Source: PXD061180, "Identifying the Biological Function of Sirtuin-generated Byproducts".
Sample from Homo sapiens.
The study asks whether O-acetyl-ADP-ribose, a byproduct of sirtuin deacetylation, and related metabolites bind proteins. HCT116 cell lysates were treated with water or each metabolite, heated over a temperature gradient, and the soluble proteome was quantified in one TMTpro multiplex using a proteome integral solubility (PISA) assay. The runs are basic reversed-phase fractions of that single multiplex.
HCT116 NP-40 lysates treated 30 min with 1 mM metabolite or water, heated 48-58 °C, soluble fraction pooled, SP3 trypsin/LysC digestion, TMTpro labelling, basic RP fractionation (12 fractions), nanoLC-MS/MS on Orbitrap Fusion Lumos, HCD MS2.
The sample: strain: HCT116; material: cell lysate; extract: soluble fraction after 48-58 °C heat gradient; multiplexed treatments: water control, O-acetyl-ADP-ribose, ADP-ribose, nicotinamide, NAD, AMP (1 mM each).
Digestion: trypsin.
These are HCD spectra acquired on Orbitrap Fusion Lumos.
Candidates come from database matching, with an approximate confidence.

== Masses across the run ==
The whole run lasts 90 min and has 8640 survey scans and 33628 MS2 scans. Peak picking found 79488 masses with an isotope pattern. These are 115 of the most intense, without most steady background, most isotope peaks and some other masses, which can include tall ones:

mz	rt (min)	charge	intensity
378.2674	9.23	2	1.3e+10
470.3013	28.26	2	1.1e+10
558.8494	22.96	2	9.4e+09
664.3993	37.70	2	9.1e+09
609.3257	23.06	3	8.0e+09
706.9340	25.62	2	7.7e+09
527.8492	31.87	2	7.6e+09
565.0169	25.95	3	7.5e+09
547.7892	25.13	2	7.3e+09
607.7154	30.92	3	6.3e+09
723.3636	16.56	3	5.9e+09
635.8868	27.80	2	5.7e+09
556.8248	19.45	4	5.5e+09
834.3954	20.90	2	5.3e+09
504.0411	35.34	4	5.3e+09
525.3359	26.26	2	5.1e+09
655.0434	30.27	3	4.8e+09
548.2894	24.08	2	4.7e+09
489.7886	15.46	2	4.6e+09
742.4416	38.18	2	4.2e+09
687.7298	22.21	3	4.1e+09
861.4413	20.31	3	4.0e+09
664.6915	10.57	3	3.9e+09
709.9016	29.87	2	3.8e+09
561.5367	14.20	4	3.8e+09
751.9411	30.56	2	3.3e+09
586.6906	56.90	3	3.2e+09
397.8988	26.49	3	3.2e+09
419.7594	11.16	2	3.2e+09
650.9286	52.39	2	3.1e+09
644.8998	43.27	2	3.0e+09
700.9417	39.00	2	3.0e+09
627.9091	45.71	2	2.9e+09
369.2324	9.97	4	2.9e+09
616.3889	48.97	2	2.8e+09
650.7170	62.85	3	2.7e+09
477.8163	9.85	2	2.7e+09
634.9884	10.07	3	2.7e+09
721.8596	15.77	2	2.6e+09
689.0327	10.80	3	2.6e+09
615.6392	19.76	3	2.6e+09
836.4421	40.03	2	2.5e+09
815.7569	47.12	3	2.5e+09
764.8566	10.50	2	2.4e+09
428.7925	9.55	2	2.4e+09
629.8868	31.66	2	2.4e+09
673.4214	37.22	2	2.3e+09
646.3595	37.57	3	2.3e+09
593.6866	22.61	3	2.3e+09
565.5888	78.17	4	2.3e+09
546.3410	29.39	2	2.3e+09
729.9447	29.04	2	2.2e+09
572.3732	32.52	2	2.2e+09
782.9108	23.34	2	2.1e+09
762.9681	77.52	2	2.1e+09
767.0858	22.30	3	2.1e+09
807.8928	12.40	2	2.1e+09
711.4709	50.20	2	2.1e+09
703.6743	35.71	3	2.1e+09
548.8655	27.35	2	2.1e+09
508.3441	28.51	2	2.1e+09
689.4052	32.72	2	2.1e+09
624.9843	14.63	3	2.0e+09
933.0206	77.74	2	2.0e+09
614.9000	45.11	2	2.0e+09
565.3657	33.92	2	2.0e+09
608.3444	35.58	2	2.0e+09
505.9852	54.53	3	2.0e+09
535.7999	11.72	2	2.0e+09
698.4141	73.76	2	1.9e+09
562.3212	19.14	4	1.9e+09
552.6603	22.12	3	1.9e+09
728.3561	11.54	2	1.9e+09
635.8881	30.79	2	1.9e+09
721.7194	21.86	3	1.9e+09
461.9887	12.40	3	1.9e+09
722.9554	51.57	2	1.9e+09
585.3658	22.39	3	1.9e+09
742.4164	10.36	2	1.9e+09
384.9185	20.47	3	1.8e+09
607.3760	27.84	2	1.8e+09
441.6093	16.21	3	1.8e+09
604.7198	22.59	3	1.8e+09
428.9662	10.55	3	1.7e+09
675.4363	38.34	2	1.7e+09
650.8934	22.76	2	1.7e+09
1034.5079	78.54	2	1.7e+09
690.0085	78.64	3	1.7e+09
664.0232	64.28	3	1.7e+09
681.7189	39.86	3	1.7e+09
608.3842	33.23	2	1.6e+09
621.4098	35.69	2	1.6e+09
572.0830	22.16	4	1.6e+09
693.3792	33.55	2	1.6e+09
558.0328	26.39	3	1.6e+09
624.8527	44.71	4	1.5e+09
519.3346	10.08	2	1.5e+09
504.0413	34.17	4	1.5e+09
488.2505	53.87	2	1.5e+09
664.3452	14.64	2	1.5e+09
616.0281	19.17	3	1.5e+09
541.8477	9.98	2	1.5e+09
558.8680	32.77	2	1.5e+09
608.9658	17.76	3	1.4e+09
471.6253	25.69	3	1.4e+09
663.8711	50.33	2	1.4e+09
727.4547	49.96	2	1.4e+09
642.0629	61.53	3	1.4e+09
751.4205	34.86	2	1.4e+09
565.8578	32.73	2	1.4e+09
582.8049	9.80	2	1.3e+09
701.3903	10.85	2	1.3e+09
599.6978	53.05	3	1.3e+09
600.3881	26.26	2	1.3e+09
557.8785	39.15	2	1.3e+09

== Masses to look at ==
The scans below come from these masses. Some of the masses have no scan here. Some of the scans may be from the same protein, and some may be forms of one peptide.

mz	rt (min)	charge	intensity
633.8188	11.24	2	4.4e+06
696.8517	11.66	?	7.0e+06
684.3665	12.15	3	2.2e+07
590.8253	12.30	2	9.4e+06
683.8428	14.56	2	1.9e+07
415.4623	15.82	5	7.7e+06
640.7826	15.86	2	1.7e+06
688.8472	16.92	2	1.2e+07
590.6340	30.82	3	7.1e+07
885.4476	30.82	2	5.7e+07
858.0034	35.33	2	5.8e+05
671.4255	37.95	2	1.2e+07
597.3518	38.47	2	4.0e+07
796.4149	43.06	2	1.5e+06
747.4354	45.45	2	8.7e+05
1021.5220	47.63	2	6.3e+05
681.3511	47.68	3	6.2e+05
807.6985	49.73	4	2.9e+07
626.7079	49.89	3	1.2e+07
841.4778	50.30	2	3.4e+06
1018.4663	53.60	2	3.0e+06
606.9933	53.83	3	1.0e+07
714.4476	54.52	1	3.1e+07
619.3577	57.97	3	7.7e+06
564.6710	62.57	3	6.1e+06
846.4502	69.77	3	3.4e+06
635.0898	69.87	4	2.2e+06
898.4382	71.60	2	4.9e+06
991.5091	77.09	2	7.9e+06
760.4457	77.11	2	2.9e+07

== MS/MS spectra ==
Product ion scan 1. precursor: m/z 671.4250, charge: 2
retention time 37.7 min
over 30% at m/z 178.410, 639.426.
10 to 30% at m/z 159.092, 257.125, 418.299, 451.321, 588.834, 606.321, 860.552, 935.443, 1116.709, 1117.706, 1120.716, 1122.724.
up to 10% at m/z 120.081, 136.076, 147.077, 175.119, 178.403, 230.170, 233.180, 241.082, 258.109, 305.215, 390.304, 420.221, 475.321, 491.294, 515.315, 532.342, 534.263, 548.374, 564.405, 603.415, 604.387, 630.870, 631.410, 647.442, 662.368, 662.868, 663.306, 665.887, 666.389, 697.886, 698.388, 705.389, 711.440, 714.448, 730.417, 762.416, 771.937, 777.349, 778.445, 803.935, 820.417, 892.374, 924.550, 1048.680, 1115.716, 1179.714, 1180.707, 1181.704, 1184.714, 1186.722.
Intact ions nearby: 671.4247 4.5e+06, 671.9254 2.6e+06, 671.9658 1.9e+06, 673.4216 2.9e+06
Peak assignments:
- y1, 451.32
- y2, 564.41
- y3, 711.44
- y6, 924.55
- b1, 418.30
- b2, 475.32
- b3, 532.34
- b4, 631.41
- b5, 778.45
- y3-CH4SO, 647.44
- y6-CH4SO, 860.55
- b5-CH4SO, 714.45
- a1, 390.30
- a4, 603.42
- prec-CH4SO++, 639.43
- whole tag, 305.22
Match: (tmtpro)-IGGVM(ox)LK(tmtpro)
Assignment confidence: likely
Protein: Fermitin family homolog 2 (FERMT2, Q96AC1), if the peptide is right

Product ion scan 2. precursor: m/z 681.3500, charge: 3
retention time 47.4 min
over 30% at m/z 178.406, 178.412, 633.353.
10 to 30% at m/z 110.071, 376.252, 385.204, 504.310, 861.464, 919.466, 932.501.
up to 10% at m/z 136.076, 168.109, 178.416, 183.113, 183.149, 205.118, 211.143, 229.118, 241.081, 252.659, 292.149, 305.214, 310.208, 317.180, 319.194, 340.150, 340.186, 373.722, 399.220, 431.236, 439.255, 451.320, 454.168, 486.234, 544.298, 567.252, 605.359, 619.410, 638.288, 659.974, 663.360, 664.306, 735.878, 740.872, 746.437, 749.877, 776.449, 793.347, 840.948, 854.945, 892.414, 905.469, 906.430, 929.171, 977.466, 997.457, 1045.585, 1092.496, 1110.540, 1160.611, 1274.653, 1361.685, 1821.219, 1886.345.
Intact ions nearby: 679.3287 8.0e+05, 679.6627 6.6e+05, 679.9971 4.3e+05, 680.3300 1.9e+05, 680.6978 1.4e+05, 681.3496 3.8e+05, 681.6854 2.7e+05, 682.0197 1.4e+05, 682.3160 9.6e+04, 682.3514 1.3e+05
Peak assignments:
- y2, 205.12
- y5, 544.30
- y9, 997.46
- y10, 1110.54
- b1, 376.25
- b2, 504.31
- b3, 633.35
- b4, 746.44
- b5, 861.46
- b6, 932.50
- b7, 1045.59
- b8, 1160.61
- b9, 1274.65
- b10, 1361.69
- b11++, 749.88
- b13++, 854.95
- b14++, 919.47
- b11-H2O++, 740.87
- a3, 605.36
- internal PI-CO, 183.15
- internal PI, 211.14
- internal LD, 229.12
- internal PIE, 340.19
- internal PIEV, 439.26
- internal DNSH, 454.17
- Imm-H, 110.07
- whole tag, 305.21
Match: (tmtpro)-AQELDALDNSHPIEVS
Assignment confidence: near certain
Protein: Puromycin-sensitive aminopeptidase (NPEPPS, P55786) (or a close relative)

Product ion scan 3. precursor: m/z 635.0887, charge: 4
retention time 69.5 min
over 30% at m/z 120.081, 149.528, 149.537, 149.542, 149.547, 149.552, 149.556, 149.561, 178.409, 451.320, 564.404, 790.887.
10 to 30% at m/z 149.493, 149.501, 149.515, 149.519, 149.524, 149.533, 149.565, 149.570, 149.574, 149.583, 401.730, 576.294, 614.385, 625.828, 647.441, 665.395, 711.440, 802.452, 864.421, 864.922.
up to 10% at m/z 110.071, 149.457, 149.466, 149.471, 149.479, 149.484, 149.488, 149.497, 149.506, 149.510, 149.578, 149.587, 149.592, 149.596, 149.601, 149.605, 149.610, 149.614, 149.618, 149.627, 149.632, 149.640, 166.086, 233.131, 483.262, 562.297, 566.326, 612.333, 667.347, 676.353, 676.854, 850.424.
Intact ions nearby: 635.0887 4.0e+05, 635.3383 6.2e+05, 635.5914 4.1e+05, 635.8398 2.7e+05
Peak assignments:
- y1, 451.32
- y2, 564.40
- y3, 711.44
- b3, 566.33
- b4, 665.40
- b5, 802.45
- b5++, 401.73
- b6++, 483.26
- b8++, 576.29
- b9++, 625.83
- b10++, 676.35
- b12++, 790.89
- b13++, 864.42
- y3-CH4SO, 647.44
- b10-H2O++, 667.35
- Imm-H, 110.07
- Imm-F, 120.08
- b10++ isotope, 676.85
- b13++ isotope, 864.92
Match: (tmtpro)-GGFVHYGEVTNDFVM(ox)LK(tmtpro)
Assignment confidence: near certain
Protein: Large ribosomal subunit protein uL3 (RPL3, P39023)

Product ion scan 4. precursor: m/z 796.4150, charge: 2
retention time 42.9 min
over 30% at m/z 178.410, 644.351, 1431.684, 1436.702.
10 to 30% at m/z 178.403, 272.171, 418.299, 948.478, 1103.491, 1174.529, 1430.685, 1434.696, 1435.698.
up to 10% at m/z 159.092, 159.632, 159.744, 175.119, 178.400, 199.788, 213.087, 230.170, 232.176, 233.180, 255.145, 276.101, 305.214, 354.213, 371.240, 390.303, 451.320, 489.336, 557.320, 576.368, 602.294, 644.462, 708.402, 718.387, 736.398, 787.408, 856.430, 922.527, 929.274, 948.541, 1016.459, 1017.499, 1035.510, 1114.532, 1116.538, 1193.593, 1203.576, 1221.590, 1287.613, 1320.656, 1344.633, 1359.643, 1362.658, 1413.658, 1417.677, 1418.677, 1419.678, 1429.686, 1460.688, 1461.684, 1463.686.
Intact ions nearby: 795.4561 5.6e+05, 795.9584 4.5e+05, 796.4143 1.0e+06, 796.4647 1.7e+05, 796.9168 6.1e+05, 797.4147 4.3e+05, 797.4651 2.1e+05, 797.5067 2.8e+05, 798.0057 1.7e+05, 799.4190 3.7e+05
Peak assignments:
- y1, 175.12
- y2, 272.17
- y3, 371.24
- y4, 557.32
- y5, 644.35
- y7, 856.43
- y8, 1016.46
- y9, 1103.49
- y10, 1174.53
- b1, 418.30
- b2, 489.34
- b3, 576.37
- b4, 736.40
- b6, 948.48
- b7, 1035.51
- b8, 1221.59
- b9, 1320.66
- y2-NH3, 255.15
- y3-NH3, 354.21
- b4-H2O, 718.39
- b7-H2O, 1017.50
- b8-H2O, 1203.58
- a1, 390.30
- a4, 708.40
- a8, 1193.59
- prec-H2O++, 787.41
- Imm-W, 159.09
- whole tag, 305.21
Match: (tmtpro)-LASC(cam)PDSWVPR
Assignment confidence: near certain
Protein: Histone deacetylase 7 (HDAC7, Q8WUI4)

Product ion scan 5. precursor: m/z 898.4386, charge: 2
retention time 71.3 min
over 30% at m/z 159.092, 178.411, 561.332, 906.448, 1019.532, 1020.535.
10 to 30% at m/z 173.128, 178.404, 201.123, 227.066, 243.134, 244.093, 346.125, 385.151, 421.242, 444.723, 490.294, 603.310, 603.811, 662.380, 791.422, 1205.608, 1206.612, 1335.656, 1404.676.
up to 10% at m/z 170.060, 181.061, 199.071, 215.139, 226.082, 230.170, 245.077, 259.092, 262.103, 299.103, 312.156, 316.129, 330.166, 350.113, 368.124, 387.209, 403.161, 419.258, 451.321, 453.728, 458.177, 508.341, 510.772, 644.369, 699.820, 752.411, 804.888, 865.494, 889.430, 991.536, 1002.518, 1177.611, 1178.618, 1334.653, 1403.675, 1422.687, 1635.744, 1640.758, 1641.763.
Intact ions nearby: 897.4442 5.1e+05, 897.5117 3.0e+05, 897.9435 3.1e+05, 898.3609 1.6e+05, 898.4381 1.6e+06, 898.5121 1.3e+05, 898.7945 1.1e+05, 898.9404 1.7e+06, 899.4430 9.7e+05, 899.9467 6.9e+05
Peak assignments:
- y2, 262.10
- b1, 419.26
- b2, 490.29
- b3, 561.33
- b4, 662.38
- b5, 791.42
- b6, 906.45
- b7, 1019.53
- b8, 1205.61
- b9, 1334.65
- y2-H2O, 244.09
- y2-NH3, 245.08
- b4-H2O, 644.37
- b10-H2O, 1403.68
- a7, 991.54
- a8, 1177.61
- prec-H2O++, 889.43
- internal SL-CO, 173.13
- internal SL, 201.12
- internal LE-CO, 215.14
- internal LE, 243.13
- internal ESL-H2O, 312.16
- internal WE, 316.13
- internal ESL, 330.17
- internal TED, 346.13
- internal WES-H2O, 385.15
- internal WES, 403.16
- Imm-W, 159.09
- b7 isotope, 1020.54
Match: (tmtpro)-NAATEDLWESLEN
Assignment confidence: near certain
Protein: Puromycin-sensitive aminopeptidase (NPEPPS, P55786)

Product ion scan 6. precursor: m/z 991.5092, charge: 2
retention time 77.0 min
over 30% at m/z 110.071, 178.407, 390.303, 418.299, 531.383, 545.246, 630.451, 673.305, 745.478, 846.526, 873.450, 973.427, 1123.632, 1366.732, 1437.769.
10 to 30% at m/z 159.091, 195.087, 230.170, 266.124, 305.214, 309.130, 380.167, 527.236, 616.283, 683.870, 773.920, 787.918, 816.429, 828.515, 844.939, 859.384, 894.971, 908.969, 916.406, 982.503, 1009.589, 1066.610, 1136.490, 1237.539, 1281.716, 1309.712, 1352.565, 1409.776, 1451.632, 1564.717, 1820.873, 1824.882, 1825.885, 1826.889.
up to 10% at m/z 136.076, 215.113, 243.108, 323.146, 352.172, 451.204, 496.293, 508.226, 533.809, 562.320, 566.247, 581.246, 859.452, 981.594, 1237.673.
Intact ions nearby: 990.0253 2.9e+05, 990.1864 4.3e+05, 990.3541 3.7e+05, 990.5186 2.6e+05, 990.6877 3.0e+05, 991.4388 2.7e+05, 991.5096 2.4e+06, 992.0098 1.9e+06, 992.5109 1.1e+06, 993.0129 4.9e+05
Peak assignments:
- y6, 545.25
- y7, 616.28
- y8, 673.31
- y9, 859.38
- y10, 916.41
- y11, 973.43
- y12, 1136.49
- y13, 1237.54
- y14, 1352.57
- y15, 1451.63
- y16, 1564.72
- b1, 418.30
- b2, 531.38
- b3, 630.45
- b4, 745.48
- b5, 846.53
- b6, 1009.59
- b7, 1066.61
- b8, 1123.63
- b9, 1309.71
- b10, 1366.73
- b11, 1437.77
- b12++, 787.92
- b13++, 816.43
- b14++, 844.94
- b15++, 873.45
- b16++, 908.97
- b5-H2O, 828.52
- a1, 390.30
- a6, 981.59
- a9, 1281.72
- a11, 1409.78
- prec-H2O++, 982.50
- internal HG, 195.09
- internal GGGA, 243.11
- internal GAH, 266.12
- internal HGGG, 309.13
- internal GAHG, 323.15
- Imm-H, 110.07
- Imm-Y, 136.08
- Imm-W, 159.09
- whole tag, 305.21
Match: (tmtpro)-IIVDTYGGWGAHGGGAF
Assignment confidence: near certain
Protein: S-adenosylmethionine synthase isoform type-2 (MAT2A, P31153) (or a close relative)

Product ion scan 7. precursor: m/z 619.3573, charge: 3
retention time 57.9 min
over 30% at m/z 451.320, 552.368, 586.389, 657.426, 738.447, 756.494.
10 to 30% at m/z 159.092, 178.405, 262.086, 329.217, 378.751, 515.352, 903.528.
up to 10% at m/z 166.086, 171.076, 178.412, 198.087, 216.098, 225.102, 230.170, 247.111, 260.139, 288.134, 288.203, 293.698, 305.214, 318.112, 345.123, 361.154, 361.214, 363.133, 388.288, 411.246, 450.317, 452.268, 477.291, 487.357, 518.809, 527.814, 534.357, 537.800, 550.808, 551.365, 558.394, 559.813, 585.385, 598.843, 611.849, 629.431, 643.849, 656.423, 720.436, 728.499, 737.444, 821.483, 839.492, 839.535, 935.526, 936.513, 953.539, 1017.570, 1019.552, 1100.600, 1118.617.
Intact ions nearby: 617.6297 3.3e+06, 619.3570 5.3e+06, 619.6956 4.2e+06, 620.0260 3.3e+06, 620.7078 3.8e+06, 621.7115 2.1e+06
Peak assignments:
- y1, 451.32
- y2, 552.37
- y3, 738.45
- y4, 839.49
- y5, 953.54
- b2, 515.35
- b3, 586.39
- b4, 657.43
- b5, 756.49
- b6, 903.53
- b7, 1017.57
- b8, 1118.62
- y2-H2O, 534.36
- y3-H2O, 720.44
- y3-NH3++, 361.21
- y4-H2O, 821.48
- y4-H2O++, 411.25
- y5-H2O, 935.53
- y5-NH3, 936.51
- b6-CH4SO, 839.54
- b8-H2O, 1100.60
- a2, 487.36
- a3, 558.39
- a4, 629.43
- a5, 728.50
- internal NT-H2O, 198.09
- internal NT, 216.10
- internal VM(ox), 247.11
- internal TW-CO, 260.14
- internal M(ox)N, 262.09
- internal TW, 288.13
- internal M(ox)NT-H2O, 345.12
- internal VM(ox)N, 361.15
- internal M(ox)NT, 363.13
- Imm-W, 159.09
- whole tag, 305.21
Match: (tmtpro)-PIAAVM(ox)NTWTK(tmtpro)
Assignment confidence: near certain
Protein: Puromycin-sensitive aminopeptidase (NPEPPS, P55786)

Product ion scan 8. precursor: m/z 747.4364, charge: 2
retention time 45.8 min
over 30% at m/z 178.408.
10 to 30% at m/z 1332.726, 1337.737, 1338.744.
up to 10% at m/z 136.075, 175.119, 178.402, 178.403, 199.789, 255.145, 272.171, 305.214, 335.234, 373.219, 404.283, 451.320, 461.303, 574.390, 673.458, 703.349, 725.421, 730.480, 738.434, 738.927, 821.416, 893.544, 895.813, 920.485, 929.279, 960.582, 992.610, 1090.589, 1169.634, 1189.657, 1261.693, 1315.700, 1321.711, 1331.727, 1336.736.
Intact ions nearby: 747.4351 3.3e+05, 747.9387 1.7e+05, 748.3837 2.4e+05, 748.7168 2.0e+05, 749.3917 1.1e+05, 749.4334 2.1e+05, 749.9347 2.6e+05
Peak assignments:
- y1, 175.12
- y2, 272.17
- y3, 373.22
- y7, 821.42
- y8, 920.49
- y10, 1090.59
- b1, 404.28
- b2, 461.30
- b3, 574.39
- b4, 673.46
- b5, 730.48
- b6, 893.54
- b7, 992.61
- y2-NH3, 255.15
- prec-H2O++, 738.43
- prec-NH3++, 738.93
- Imm-Y, 136.08
- whole tag, 305.21
Match: (tmtpro)-VGIVGYVETPR
Assignment confidence: near certain
Protein: Large ribosomal subunit protein uL3 (RPL3, P39023)

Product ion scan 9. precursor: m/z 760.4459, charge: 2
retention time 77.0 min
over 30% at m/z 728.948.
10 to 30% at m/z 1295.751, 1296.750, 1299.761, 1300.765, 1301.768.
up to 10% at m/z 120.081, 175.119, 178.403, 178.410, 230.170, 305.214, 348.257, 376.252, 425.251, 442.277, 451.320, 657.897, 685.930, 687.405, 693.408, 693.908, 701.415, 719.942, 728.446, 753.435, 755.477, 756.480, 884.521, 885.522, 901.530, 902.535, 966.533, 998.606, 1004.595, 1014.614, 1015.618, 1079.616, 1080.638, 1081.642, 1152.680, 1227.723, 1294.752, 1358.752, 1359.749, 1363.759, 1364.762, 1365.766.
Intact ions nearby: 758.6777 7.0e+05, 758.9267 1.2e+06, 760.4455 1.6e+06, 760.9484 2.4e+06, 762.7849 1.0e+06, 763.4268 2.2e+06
Peak assignments:
- y1, 175.12
- y4, 442.28
- y7, 755.48
- y8, 884.52
- b1, 376.25
- y4-NH3, 425.25
- y10-CH4SO, 1080.64
- b4-CH4SO, 701.42
- b6-CH4SO, 901.53
- b7-CH4SO, 1014.61
- a1, 348.26
- prec-CH4SO++, 728.45
- whole tag, 305.21
- b6-CH4SO isotope, 902.54
Match: (tmtpro)-AM(ox)LESLLPGIR
Assignment confidence: likely
Protein: Puromycin-sensitive aminopeptidase (NPEPPS, P55786), if the peptide is right

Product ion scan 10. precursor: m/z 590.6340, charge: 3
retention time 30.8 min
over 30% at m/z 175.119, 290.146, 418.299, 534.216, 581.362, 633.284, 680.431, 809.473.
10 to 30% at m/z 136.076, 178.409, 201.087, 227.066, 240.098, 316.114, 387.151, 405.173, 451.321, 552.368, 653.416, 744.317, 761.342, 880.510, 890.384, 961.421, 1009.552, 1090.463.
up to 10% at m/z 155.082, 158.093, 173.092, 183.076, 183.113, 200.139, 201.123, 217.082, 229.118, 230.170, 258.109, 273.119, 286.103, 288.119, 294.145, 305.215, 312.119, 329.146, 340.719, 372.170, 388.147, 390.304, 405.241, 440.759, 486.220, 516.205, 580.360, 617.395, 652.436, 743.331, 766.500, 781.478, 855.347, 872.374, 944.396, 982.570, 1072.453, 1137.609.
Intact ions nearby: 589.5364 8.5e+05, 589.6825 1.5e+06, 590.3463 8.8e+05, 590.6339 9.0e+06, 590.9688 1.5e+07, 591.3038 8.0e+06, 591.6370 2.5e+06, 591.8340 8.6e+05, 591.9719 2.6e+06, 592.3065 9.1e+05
Peak assignments:
- y1, 175.12
- y2, 290.15
- y3, 405.17
- y4, 534.22
- y5, 633.28
- y6, 761.34
- y7, 890.38
- y8, 961.42
- y9, 1090.46
- b1, 418.30
- b2, 581.36
- b3, 680.43
- b4, 809.47
- b5, 880.51
- b6, 1009.55
- b7, 1137.61
- y1-NH3, 158.09
- y2-NH3, 273.12
- y3-NH3, 388.15
- y4-H2O, 516.21
- y6-H2O, 743.33
- y6-NH3, 744.32
- y6-H2O++, 372.17
- y7-H2O, 872.37
- y8-NH3, 944.40
- y9-H2O, 1072.45
- a1, 390.30
- a3, 652.44
- a4, 781.48
- internal EA-CO, 173.09
- internal EA-H2O, 183.08
- internal EA, 201.09
- internal VE-CO, 201.12
- internal VE, 229.12
- internal EQ-H2O, 240.10
- internal EQ, 258.11
- internal AEQ, 329.15
- internal EQVE, 486.22
- Imm-Y, 136.08
- whole tag, 305.22
Match: (tmtpro)-IYVEAEQVEDDR
Assignment confidence: near certain
Protein: Puromycin-sensitive aminopeptidase (NPEPPS, P55786)

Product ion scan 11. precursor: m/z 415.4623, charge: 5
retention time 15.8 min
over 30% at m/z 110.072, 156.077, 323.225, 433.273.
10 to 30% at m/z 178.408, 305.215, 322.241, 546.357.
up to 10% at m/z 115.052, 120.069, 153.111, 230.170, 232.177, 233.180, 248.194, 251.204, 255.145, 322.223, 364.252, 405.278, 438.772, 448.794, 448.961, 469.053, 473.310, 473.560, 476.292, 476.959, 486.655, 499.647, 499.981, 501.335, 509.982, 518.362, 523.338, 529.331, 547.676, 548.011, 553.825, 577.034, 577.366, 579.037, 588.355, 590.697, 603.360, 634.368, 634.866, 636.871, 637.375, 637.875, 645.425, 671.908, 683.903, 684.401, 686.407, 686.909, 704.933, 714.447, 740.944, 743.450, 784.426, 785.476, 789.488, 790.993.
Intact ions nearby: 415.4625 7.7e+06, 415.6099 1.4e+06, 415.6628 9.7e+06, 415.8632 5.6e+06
Peak assignments: no ion series assigned
Match: no peptide assigned

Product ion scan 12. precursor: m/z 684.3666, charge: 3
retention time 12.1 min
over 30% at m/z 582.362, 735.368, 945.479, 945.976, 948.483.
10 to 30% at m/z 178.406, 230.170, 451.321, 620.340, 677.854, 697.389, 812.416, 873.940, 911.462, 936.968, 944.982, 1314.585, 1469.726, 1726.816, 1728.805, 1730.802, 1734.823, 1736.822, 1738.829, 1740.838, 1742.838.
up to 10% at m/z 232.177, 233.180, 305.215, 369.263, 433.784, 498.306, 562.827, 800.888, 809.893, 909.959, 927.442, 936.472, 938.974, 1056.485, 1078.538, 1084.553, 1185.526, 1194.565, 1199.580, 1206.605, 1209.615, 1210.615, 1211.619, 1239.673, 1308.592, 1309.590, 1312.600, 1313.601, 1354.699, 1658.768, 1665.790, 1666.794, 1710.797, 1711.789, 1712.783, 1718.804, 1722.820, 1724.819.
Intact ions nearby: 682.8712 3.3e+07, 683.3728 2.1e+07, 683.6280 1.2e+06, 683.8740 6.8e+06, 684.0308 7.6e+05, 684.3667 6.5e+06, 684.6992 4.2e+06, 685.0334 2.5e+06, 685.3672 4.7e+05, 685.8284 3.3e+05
Peak assignments:
- y1, 451.32
- y2, 582.36
- y3, 697.39
- y4, 812.42
- y5, 927.44
- y6, 1056.49
- y7, 1185.53
- b1++, 369.26
- b2++, 433.78
- b3++, 498.31
- b4++, 562.83
- b5, 1239.67
- b5++, 620.34
- b6, 1354.70
- b6++, 677.85
- b7, 1469.73
- b7++, 735.37
- b8++, 800.89
- whole tag, 305.22
Match: (tmtpro)-K(tmtpro)EEEDDDMK(tmtpro)
Assignment confidence: near certain
Protein: Charged multivesicular body protein 4b (CHMP4B, Q9H444)

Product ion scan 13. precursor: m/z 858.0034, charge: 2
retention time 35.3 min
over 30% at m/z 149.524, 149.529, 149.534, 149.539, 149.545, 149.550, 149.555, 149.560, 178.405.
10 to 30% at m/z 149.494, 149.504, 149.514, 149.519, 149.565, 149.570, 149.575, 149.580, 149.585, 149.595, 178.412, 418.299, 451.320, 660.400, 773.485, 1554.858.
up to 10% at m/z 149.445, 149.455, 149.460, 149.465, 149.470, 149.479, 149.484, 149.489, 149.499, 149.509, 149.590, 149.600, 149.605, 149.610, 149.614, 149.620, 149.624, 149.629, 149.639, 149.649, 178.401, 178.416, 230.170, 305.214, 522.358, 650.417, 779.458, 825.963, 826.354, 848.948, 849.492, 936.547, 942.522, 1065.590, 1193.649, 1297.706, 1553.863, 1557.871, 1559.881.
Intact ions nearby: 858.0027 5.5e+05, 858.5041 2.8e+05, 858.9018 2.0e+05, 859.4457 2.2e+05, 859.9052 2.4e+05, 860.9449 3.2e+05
Peak assignments:
- y1, 451.32
- y2, 522.36
- y3, 650.42
- y4, 779.46
- y5, 942.52
- y8, 1297.71
- b1, 418.30
- b3, 660.40
- b4, 773.49
- b5, 936.55
- b6, 1065.59
- b7, 1193.65
- prec-NH3++, 849.49
- whole tag, 305.21
Match: (tmtpro)-INQLYEQAK(tmtpro)
Assignment confidence: very likely
Protein: Fermitin family homolog 2 (FERMT2, Q96AC1)

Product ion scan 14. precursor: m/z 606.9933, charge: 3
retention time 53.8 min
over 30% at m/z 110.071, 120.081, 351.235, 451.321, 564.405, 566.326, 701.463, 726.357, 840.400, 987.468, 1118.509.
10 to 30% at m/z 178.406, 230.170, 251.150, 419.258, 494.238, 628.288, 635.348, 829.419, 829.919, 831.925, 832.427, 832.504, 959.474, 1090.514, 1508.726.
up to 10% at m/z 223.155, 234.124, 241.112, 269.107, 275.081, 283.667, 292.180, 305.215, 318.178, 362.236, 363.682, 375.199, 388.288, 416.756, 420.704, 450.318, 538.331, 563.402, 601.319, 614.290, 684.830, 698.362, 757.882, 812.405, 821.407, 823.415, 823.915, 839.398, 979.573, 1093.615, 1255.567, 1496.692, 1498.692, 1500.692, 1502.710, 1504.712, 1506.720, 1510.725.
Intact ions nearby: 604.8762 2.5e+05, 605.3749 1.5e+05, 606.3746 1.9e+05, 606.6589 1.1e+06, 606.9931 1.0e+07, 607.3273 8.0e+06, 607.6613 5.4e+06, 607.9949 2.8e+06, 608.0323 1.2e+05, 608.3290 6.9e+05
Peak assignments:
- y1, 451.32
- y2, 564.41
- y3, 701.46
- y3++, 351.24
- y4, 832.50
- y4++, 416.76
- y5, 979.57
- y6, 1093.62
- b1, 362.24
- b2, 419.26
- b3, 566.33
- b4, 726.36
- b5, 840.40
- b6, 987.47
- b7, 1118.51
- b8, 1255.57
- b8++, 628.29
- b9++, 684.83
- a3, 538.33
- a4, 698.36
- a5, 812.41
- a6, 959.47
- a7, 1090.51
- prec-NH3+++, 601.32
- internal HL-CO, 223.16
- internal MH-CO, 241.11
- internal HL, 251.15
- internal MH, 269.11
- internal C(cam)N, 275.08
- Imm-H, 110.07
- Imm-F, 120.08
- whole tag, 305.22
Match: (tmtpro)-GGFC(cam)NFMHLK(tmtpro)
Assignment confidence: near certain
Protein: Splicing factor U2AF 35 kDa subunit (U2AF1, Q01081)

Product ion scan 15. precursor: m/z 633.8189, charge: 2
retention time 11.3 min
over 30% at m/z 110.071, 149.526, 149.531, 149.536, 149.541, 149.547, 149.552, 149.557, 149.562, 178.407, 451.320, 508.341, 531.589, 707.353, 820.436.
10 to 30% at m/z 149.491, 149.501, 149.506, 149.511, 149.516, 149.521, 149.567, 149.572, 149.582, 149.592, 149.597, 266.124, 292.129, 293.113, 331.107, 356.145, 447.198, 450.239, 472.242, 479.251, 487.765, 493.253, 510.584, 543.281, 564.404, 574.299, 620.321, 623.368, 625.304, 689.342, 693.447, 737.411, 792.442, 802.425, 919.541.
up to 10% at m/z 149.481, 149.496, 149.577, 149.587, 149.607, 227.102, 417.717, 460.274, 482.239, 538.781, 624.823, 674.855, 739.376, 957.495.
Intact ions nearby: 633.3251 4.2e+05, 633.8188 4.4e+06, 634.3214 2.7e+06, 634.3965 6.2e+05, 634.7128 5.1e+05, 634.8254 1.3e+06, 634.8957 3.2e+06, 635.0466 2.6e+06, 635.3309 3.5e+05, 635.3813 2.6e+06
Peak assignments:
- y3, 447.20
- b3, 620.32
- b4, 707.35
- b5, 820.44
- b6, 957.50
- b6++, 479.25
- b7++, 543.28
- y2-H2O, 292.13
- y2-NH3, 293.11
- b4-H2O, 689.34
- b5-H2O, 802.43
- a5, 792.44
- prec-NH3++, 625.30
- Imm-H, 110.07
Match: (tmtpro)-DAESIHQY
Assignment confidence: near certain
Protein: Puromycin-sensitive aminopeptidase (NPEPPS, P55786)

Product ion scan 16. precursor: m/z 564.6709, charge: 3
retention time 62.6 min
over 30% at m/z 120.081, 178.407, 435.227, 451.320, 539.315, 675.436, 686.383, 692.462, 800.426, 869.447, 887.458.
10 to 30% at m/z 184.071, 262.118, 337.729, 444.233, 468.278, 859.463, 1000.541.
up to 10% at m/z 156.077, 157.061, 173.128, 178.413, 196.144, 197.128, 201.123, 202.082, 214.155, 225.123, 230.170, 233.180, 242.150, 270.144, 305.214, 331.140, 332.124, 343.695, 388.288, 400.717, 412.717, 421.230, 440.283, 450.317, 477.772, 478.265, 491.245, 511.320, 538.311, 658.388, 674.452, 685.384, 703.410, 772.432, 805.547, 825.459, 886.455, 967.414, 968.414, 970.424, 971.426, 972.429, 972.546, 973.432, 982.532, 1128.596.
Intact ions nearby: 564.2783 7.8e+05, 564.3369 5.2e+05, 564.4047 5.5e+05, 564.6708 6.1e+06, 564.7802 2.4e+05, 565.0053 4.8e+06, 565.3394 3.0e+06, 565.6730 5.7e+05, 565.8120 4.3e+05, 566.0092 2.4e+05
Peak assignments:
- y1, 451.32
- y3, 692.46
- y4, 805.55
- b1, 468.28
- b2, 539.32
- b3, 686.38
- b4, 800.43
- b5, 887.46
- b6, 1000.54
- b7, 1128.60
- y3-H2O, 674.45
- y3-NH3, 675.44
- b5-H2O, 869.45
- b6-H2O, 982.53
- a1, 440.28
- a2, 511.32
- a3, 658.39
- a4, 772.43
- a5, 859.46
- a6, 972.55
- internal SL-CO, 173.13
- internal NS-H2O, 184.07
- internal SL, 201.12
- internal NS, 202.08
- internal LQ-CO, 214.16
- internal LQ, 242.15
- internal FN, 262.12
- Imm-F, 120.08
- whole tag, 305.21
Match: (tmtpro)-YAFNSLQLK(tmtpro)
Assignment confidence: near certain
Protein: Inositol polyphosphate-4-phosphatase type I A (INPP4A, Q96PE3)

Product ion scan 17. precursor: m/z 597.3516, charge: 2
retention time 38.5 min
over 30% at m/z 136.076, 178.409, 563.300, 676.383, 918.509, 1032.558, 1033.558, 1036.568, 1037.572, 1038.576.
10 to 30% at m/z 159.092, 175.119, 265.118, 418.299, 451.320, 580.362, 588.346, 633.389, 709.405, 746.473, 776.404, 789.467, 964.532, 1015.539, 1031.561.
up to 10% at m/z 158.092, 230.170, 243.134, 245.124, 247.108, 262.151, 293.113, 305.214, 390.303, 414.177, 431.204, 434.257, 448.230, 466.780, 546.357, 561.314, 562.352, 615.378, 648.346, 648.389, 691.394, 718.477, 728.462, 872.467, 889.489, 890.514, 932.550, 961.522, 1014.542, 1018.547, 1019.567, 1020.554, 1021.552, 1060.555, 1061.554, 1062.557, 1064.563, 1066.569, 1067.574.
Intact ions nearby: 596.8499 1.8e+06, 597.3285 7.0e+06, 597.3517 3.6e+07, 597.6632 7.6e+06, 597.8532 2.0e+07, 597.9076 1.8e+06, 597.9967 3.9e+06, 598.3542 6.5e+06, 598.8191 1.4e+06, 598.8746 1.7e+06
Peak assignments:
- y1, 175.12
- y2, 262.15
- y3, 448.23
- y4, 561.31
- y5, 648.35
- y6, 776.40
- b1, 418.30
- b2, 546.36
- b3, 633.39
- b4, 746.47
- b5, 932.55
- y1-NH3, 158.09
- y2-NH3, 245.12
- y3-NH3, 431.20
- b3-H2O, 615.38
- b4-H2O, 728.46
- a1, 390.30
- a4, 718.48
- prec-H2O++, 588.35
- Imm-W, 159.09
- whole tag, 305.21
Match: (tmtpro)-IQSIWSR
Assignment confidence: near certain
Protein: Histone deacetylase 7 (HDAC7, Q8WUI4) (or a close relative)

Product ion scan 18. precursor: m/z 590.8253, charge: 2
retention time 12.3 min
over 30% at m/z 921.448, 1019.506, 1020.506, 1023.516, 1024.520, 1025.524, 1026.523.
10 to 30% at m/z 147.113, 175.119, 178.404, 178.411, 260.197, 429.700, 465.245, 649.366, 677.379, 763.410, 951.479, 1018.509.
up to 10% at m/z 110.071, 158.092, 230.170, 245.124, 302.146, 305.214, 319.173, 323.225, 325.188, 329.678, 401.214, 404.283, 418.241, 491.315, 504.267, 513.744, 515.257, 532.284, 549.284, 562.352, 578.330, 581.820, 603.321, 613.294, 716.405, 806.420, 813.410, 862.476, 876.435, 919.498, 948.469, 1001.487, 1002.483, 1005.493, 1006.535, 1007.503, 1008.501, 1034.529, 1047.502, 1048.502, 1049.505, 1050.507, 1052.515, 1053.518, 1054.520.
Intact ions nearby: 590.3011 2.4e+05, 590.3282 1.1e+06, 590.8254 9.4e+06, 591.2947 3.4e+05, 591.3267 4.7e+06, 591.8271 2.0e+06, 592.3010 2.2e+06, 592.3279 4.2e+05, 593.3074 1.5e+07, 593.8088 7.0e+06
Peak assignments:
- y1, 175.12
- y3, 319.17
- y4, 418.24
- y5, 532.28
- y6, 603.32
- y7, 716.41
- b1, 465.25
- b2, 578.33
- b3, 649.37
- b4, 763.41
- b5, 862.48
- b6, 919.50
- b7, 1006.54
- y1-NH3, 158.09
- y2-NH3, 245.12
- y3-NH3, 302.15
- y4-NH3, 401.21
- y5-NH3, 515.26
- prec-H2O++, 581.82
- whole tag, 305.21
Match: (tmtpro)-C(cam)IANVGSR
Assignment confidence: near certain
Protein: AP-2 complex subunit alpha-1 (AP2A1, O95782)

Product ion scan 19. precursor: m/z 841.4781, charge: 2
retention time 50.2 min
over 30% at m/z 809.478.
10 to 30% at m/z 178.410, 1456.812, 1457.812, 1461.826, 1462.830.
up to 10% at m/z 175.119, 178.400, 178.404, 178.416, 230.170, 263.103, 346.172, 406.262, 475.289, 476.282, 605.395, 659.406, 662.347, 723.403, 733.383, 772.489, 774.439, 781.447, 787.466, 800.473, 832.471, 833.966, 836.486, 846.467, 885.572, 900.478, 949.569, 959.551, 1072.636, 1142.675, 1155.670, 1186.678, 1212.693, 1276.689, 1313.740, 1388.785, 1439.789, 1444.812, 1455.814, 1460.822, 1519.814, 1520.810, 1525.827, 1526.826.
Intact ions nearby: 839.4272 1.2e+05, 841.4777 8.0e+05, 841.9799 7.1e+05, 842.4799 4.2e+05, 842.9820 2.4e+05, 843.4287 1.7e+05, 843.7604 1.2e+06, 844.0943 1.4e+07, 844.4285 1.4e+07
Peak assignments:
- y1, 175.12
- y4, 476.28
- y6, 662.35
- y7, 733.38
- y8, 846.47
- y9, 959.55
- y10, 1072.64
- y12, 1276.69
- b1, 406.26
- b4, 723.40
- b5, 836.49
- b6, 949.57
- y3-NH3, 346.17
- y11-CH4SO, 1155.67
- y12-CH4SO, 1212.69
- b4-CH4SO, 659.41
- b5-CH4SO, 772.49
- b6-CH4SO, 885.57
- b9-CH4SO, 1142.68
- prec-CH4SO++, 809.48
- prec-H2O++, 832.47
Match: (tmtpro)-TGM(ox)ILLAGEITSR
Assignment confidence: very likely
Protein: S-adenosylmethionine synthase isoform type-2 (MAT2A, P31153)

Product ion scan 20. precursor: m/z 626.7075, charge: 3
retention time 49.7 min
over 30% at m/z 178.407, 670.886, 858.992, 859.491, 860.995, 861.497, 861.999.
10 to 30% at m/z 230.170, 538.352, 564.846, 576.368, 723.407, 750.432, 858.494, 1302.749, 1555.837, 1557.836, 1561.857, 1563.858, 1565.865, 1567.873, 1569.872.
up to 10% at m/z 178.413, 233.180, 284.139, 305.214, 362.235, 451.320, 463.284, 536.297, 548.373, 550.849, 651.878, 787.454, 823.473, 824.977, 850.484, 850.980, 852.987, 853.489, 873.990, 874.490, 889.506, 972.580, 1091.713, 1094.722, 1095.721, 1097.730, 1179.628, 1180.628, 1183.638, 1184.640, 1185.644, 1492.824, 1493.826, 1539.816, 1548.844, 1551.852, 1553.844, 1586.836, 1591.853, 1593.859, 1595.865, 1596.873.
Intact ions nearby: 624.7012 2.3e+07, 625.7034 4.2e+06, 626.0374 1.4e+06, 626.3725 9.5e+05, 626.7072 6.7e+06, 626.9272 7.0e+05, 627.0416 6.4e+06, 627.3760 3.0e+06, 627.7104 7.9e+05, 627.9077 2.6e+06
Peak assignments:
- y1, 451.32
- y2, 538.35
- y4, 750.43
- y8, 1302.75
- y8++, 651.88
- b1, 362.24
- b2, 463.28
- b3, 576.37
- b6, 972.58
- b7++, 564.85
- b9++, 670.89
- y5-NH3, 889.51
- a3, 548.37
- whole tag, 305.21
Match: (tmtpro)-GTLPWLRPDSK(tmtpro)
Assignment confidence: near certain
Protein: S-adenosylmethionine synthase isoform type-2 (MAT2A, P31153)

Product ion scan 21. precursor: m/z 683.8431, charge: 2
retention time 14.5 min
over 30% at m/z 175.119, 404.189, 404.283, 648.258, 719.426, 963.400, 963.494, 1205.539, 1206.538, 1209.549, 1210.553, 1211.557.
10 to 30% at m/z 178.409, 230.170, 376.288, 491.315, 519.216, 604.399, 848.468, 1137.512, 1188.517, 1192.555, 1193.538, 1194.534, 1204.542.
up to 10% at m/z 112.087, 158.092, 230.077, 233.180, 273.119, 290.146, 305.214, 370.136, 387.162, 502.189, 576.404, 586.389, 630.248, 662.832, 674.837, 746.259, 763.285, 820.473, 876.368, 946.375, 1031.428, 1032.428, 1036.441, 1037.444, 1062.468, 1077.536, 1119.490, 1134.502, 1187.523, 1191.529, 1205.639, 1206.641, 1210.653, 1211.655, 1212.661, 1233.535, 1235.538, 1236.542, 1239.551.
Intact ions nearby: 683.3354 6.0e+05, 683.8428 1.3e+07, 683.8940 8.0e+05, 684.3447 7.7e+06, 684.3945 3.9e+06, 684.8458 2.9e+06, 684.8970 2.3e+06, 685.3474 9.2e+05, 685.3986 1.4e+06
Peak assignments:
- y1, 175.12
- y2, 290.15
- y3, 404.19
- y4, 519.22
- y5, 648.26
- y6, 763.29
- y7, 876.37
- y8, 963.40
- b1, 404.28
- b2, 491.32
- b3, 604.40
- b4, 719.43
- b5, 848.47
- b6, 963.49
- b7, 1077.54
- b8, 1192.56
- y1-NH3, 158.09
- y2-NH3, 273.12
- y3-NH3, 387.16
- y4-NH3, 502.19
- y5-H2O, 630.25
- y6-NH3, 746.26
- y8-NH3, 946.38
- b3-H2O, 586.39
- a1, 376.29
- a3, 576.40
- a5, 820.47
- prec-H2O++, 674.84
- internal DN, 230.08
- Imm-R-NH3, 112.09
- whole tag, 305.21
Match: (tmtpro)-VSLDEDNDR
Assignment confidence: near certain
Protein: Seizure 6-like protein 2 (SEZ6L2, Q6UXD5)

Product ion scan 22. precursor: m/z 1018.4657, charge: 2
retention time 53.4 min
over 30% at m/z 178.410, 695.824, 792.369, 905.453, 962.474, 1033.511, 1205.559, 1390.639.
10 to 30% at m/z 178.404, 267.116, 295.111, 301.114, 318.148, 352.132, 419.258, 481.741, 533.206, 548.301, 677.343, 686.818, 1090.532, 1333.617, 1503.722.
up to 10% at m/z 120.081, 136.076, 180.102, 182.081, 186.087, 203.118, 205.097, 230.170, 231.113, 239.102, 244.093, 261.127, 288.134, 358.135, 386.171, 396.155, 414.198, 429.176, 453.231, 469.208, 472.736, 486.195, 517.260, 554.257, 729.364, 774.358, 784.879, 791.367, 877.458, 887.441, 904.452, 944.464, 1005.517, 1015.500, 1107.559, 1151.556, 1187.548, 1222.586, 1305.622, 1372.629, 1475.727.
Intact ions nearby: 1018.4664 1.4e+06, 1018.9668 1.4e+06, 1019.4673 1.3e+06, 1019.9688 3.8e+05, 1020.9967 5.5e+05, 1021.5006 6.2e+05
Peak assignments:
- y1, 182.08
- y2, 239.10
- y3, 386.17
- y4, 533.21
- b1, 419.26
- b2, 548.30
- b3, 677.34
- b4, 792.37
- b5, 905.45
- b6, 962.47
- b7, 1033.51
- b8, 1090.53
- b9, 1205.56
- b10, 1333.62
- b11, 1390.64
- b12, 1503.72
- y4-CH4SO, 469.21
- b4-H2O, 774.36
- b5-H2O, 887.44
- b6-H2O, 944.46
- b7-H2O, 1015.50
- b9-H2O, 1187.55
- b11-H2O, 1372.63
- a5, 877.46
- a7, 1005.52
- a10, 1305.62
- a12, 1475.73
- internal QG, 186.09
- internal FG, 205.10
- internal DQ, 244.09
- internal LM(ox), 261.13
- internal M(ox)F-CO, 267.12
- internal M(ox)F, 295.11
- internal GDQ, 301.11
- internal GLM(ox), 318.15
- internal M(ox)FG, 352.13
- internal GDQG, 358.14
- internal DQGL, 414.20
- Imm-F, 120.08
- Imm-Y, 136.08
Match: (tmtpro)-NEEDIGAGDQGLM(ox)FGY
Assignment confidence: near certain
Protein: S-adenosylmethionine synthase isoform type-2 (MAT2A, P31153)

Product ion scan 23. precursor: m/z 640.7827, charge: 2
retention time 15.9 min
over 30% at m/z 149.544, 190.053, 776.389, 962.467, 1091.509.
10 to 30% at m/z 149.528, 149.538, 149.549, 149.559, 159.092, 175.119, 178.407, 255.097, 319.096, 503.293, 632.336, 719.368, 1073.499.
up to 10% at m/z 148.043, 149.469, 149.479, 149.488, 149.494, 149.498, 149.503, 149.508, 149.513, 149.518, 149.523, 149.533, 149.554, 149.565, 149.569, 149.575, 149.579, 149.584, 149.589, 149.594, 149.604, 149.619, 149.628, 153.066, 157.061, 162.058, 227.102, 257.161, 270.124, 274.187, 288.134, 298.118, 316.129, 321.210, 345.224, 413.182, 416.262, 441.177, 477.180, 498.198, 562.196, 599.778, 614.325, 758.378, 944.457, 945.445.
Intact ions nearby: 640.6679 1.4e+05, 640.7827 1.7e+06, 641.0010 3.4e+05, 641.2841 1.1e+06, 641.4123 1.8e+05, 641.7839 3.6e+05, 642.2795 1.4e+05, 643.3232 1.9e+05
Peak assignments:
- y1, 175.12
- y2, 274.19
- y3, 345.22
- y4, 416.26
- y5, 503.29
- y6, 632.34
- y7, 719.37
- y8, 776.39
- y9, 962.47
- y10, 1091.51
- b1, 190.05
- b2, 319.10
- b4, 562.20
- y2-NH3, 257.16
- y6-H2O, 614.33
- y8-H2O, 758.38
- y9-H2O, 944.46
- y9-NH3, 945.45
- y10-H2O, 1073.50
- b2-CH4SO, 255.10
- b3-CH4SO, 441.18
- b4-CH4SO, 498.20
- a1, 162.06
- a3, 477.18
- internal EW-CO, 288.13
- internal EW-H2O, 298.12
- internal EW, 316.13
- Imm-W, 159.09
Match: (ac)-M(ox)EWGSESAAVR
Assignment confidence: near certain
Protein: Endoplasmic reticulum metallopeptidase 1 (ERMP1, Q7Z2K6)

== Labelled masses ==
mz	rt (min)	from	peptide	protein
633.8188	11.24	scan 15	(tmtpro)-DAESIHQY	NPEPPS
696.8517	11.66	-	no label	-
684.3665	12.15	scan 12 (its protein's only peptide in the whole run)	(tmtpro)-K(tmtpro)EEEDDDMK(tmtpro)	CHMP4B (rests on one peptide)
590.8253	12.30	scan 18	(tmtpro)-C(cam)IANVGSR	AP2A1
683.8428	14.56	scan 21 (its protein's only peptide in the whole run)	(tmtpro)-VSLDEDNDR	SEZ6L2 (rests on one peptide)
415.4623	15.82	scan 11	no label	-
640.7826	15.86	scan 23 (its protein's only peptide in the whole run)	(ac)-M(ox)EWGSESAAVR	ERMP1 (rests on one peptide)
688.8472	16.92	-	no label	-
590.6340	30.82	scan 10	(tmtpro)-IYVEAEQVEDDR	NPEPPS
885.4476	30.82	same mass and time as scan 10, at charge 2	(tmtpro)-IYVEAEQVEDDR	NPEPPS
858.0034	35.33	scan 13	(tmtpro)-INQLYEQAK(tmtpro)	FERMT2
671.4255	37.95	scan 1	(tmtpro)-IGGVM(ox)LK(tmtpro) (uncertain)	FERMT2, if the peptide is right
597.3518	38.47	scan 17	(tmtpro)-IQSIWSR	HDAC7 (or a close relative)
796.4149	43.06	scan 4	(tmtpro)-LASC(cam)PDSWVPR	HDAC7
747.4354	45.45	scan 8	(tmtpro)-VGIVGYVETPR	RPL3
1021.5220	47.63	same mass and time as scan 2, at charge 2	(tmtpro)-AQELDALDNSHPIEVS	NPEPPS (or a close relative)
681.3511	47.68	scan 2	(tmtpro)-AQELDALDNSHPIEVS	NPEPPS (or a close relative)
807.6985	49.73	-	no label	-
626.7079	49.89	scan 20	(tmtpro)-GTLPWLRPDSK(tmtpro)	MAT2A
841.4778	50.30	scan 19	(tmtpro)-TGM(ox)ILLAGEITSR	MAT2A
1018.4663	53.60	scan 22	(tmtpro)-NEEDIGAGDQGLM(ox)FGY	MAT2A
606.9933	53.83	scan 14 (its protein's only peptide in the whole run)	(tmtpro)-GGFC(cam)NFMHLK(tmtpro)	U2AF1 (rests on one peptide)
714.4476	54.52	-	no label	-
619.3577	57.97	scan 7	(tmtpro)-PIAAVM(ox)NTWTK(tmtpro)	NPEPPS
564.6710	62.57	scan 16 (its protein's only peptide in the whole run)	(tmtpro)-YAFNSLQLK(tmtpro)	INPP4A (rests on one peptide)
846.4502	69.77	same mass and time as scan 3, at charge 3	(tmtpro)-GGFVHYGEVTNDFVM(ox)LK(tmtpro)	RPL3
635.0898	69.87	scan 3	(tmtpro)-GGFVHYGEVTNDFVM(ox)LK(tmtpro)	RPL3
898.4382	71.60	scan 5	(tmtpro)-NAATEDLWESLEN	NPEPPS
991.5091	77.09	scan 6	(tmtpro)-IIVDTYGGWGAHGGGAF	MAT2A (or a close relative)
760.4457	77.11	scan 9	(tmtpro)-AM(ox)LESLLPGIR (uncertain)	NPEPPS, if the peptide is right

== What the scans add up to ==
- Scans 2, 5, 7, 10 and 15: 5 peptides of Puromycin-sensitive aminopeptidase (NPEPPS, P55786). These scans cover residues 407-422, 472-484, 489-499, 506-517 and 901-908 of its 919 residues. 1 of the peptides could also come from a close relative. Scan 9 may belong here too.
- Scans 3 and 8: 2 peptides of Large ribosomal subunit protein uL3 (RPL3, P39023). These scans cover residues 87-97 and 318-334 of its 403 residues.
- Scans 4 and 17: 2 peptides of Histone deacetylase 7 (HDAC7, Q8WUI4). These scans cover residues 548-554 and 901-911 of its 952 residues. 1 of the peptides could also come from a close relative.
- Scans 6, 19, 20 and 22: 4 peptides of S-adenosylmethionine synthase isoform type-2 (MAT2A, P31153). These scans cover residues 62-74, 126-141, 171-181 and 266-282 of its 395 residues. 1 of the peptides could also come from a close relative.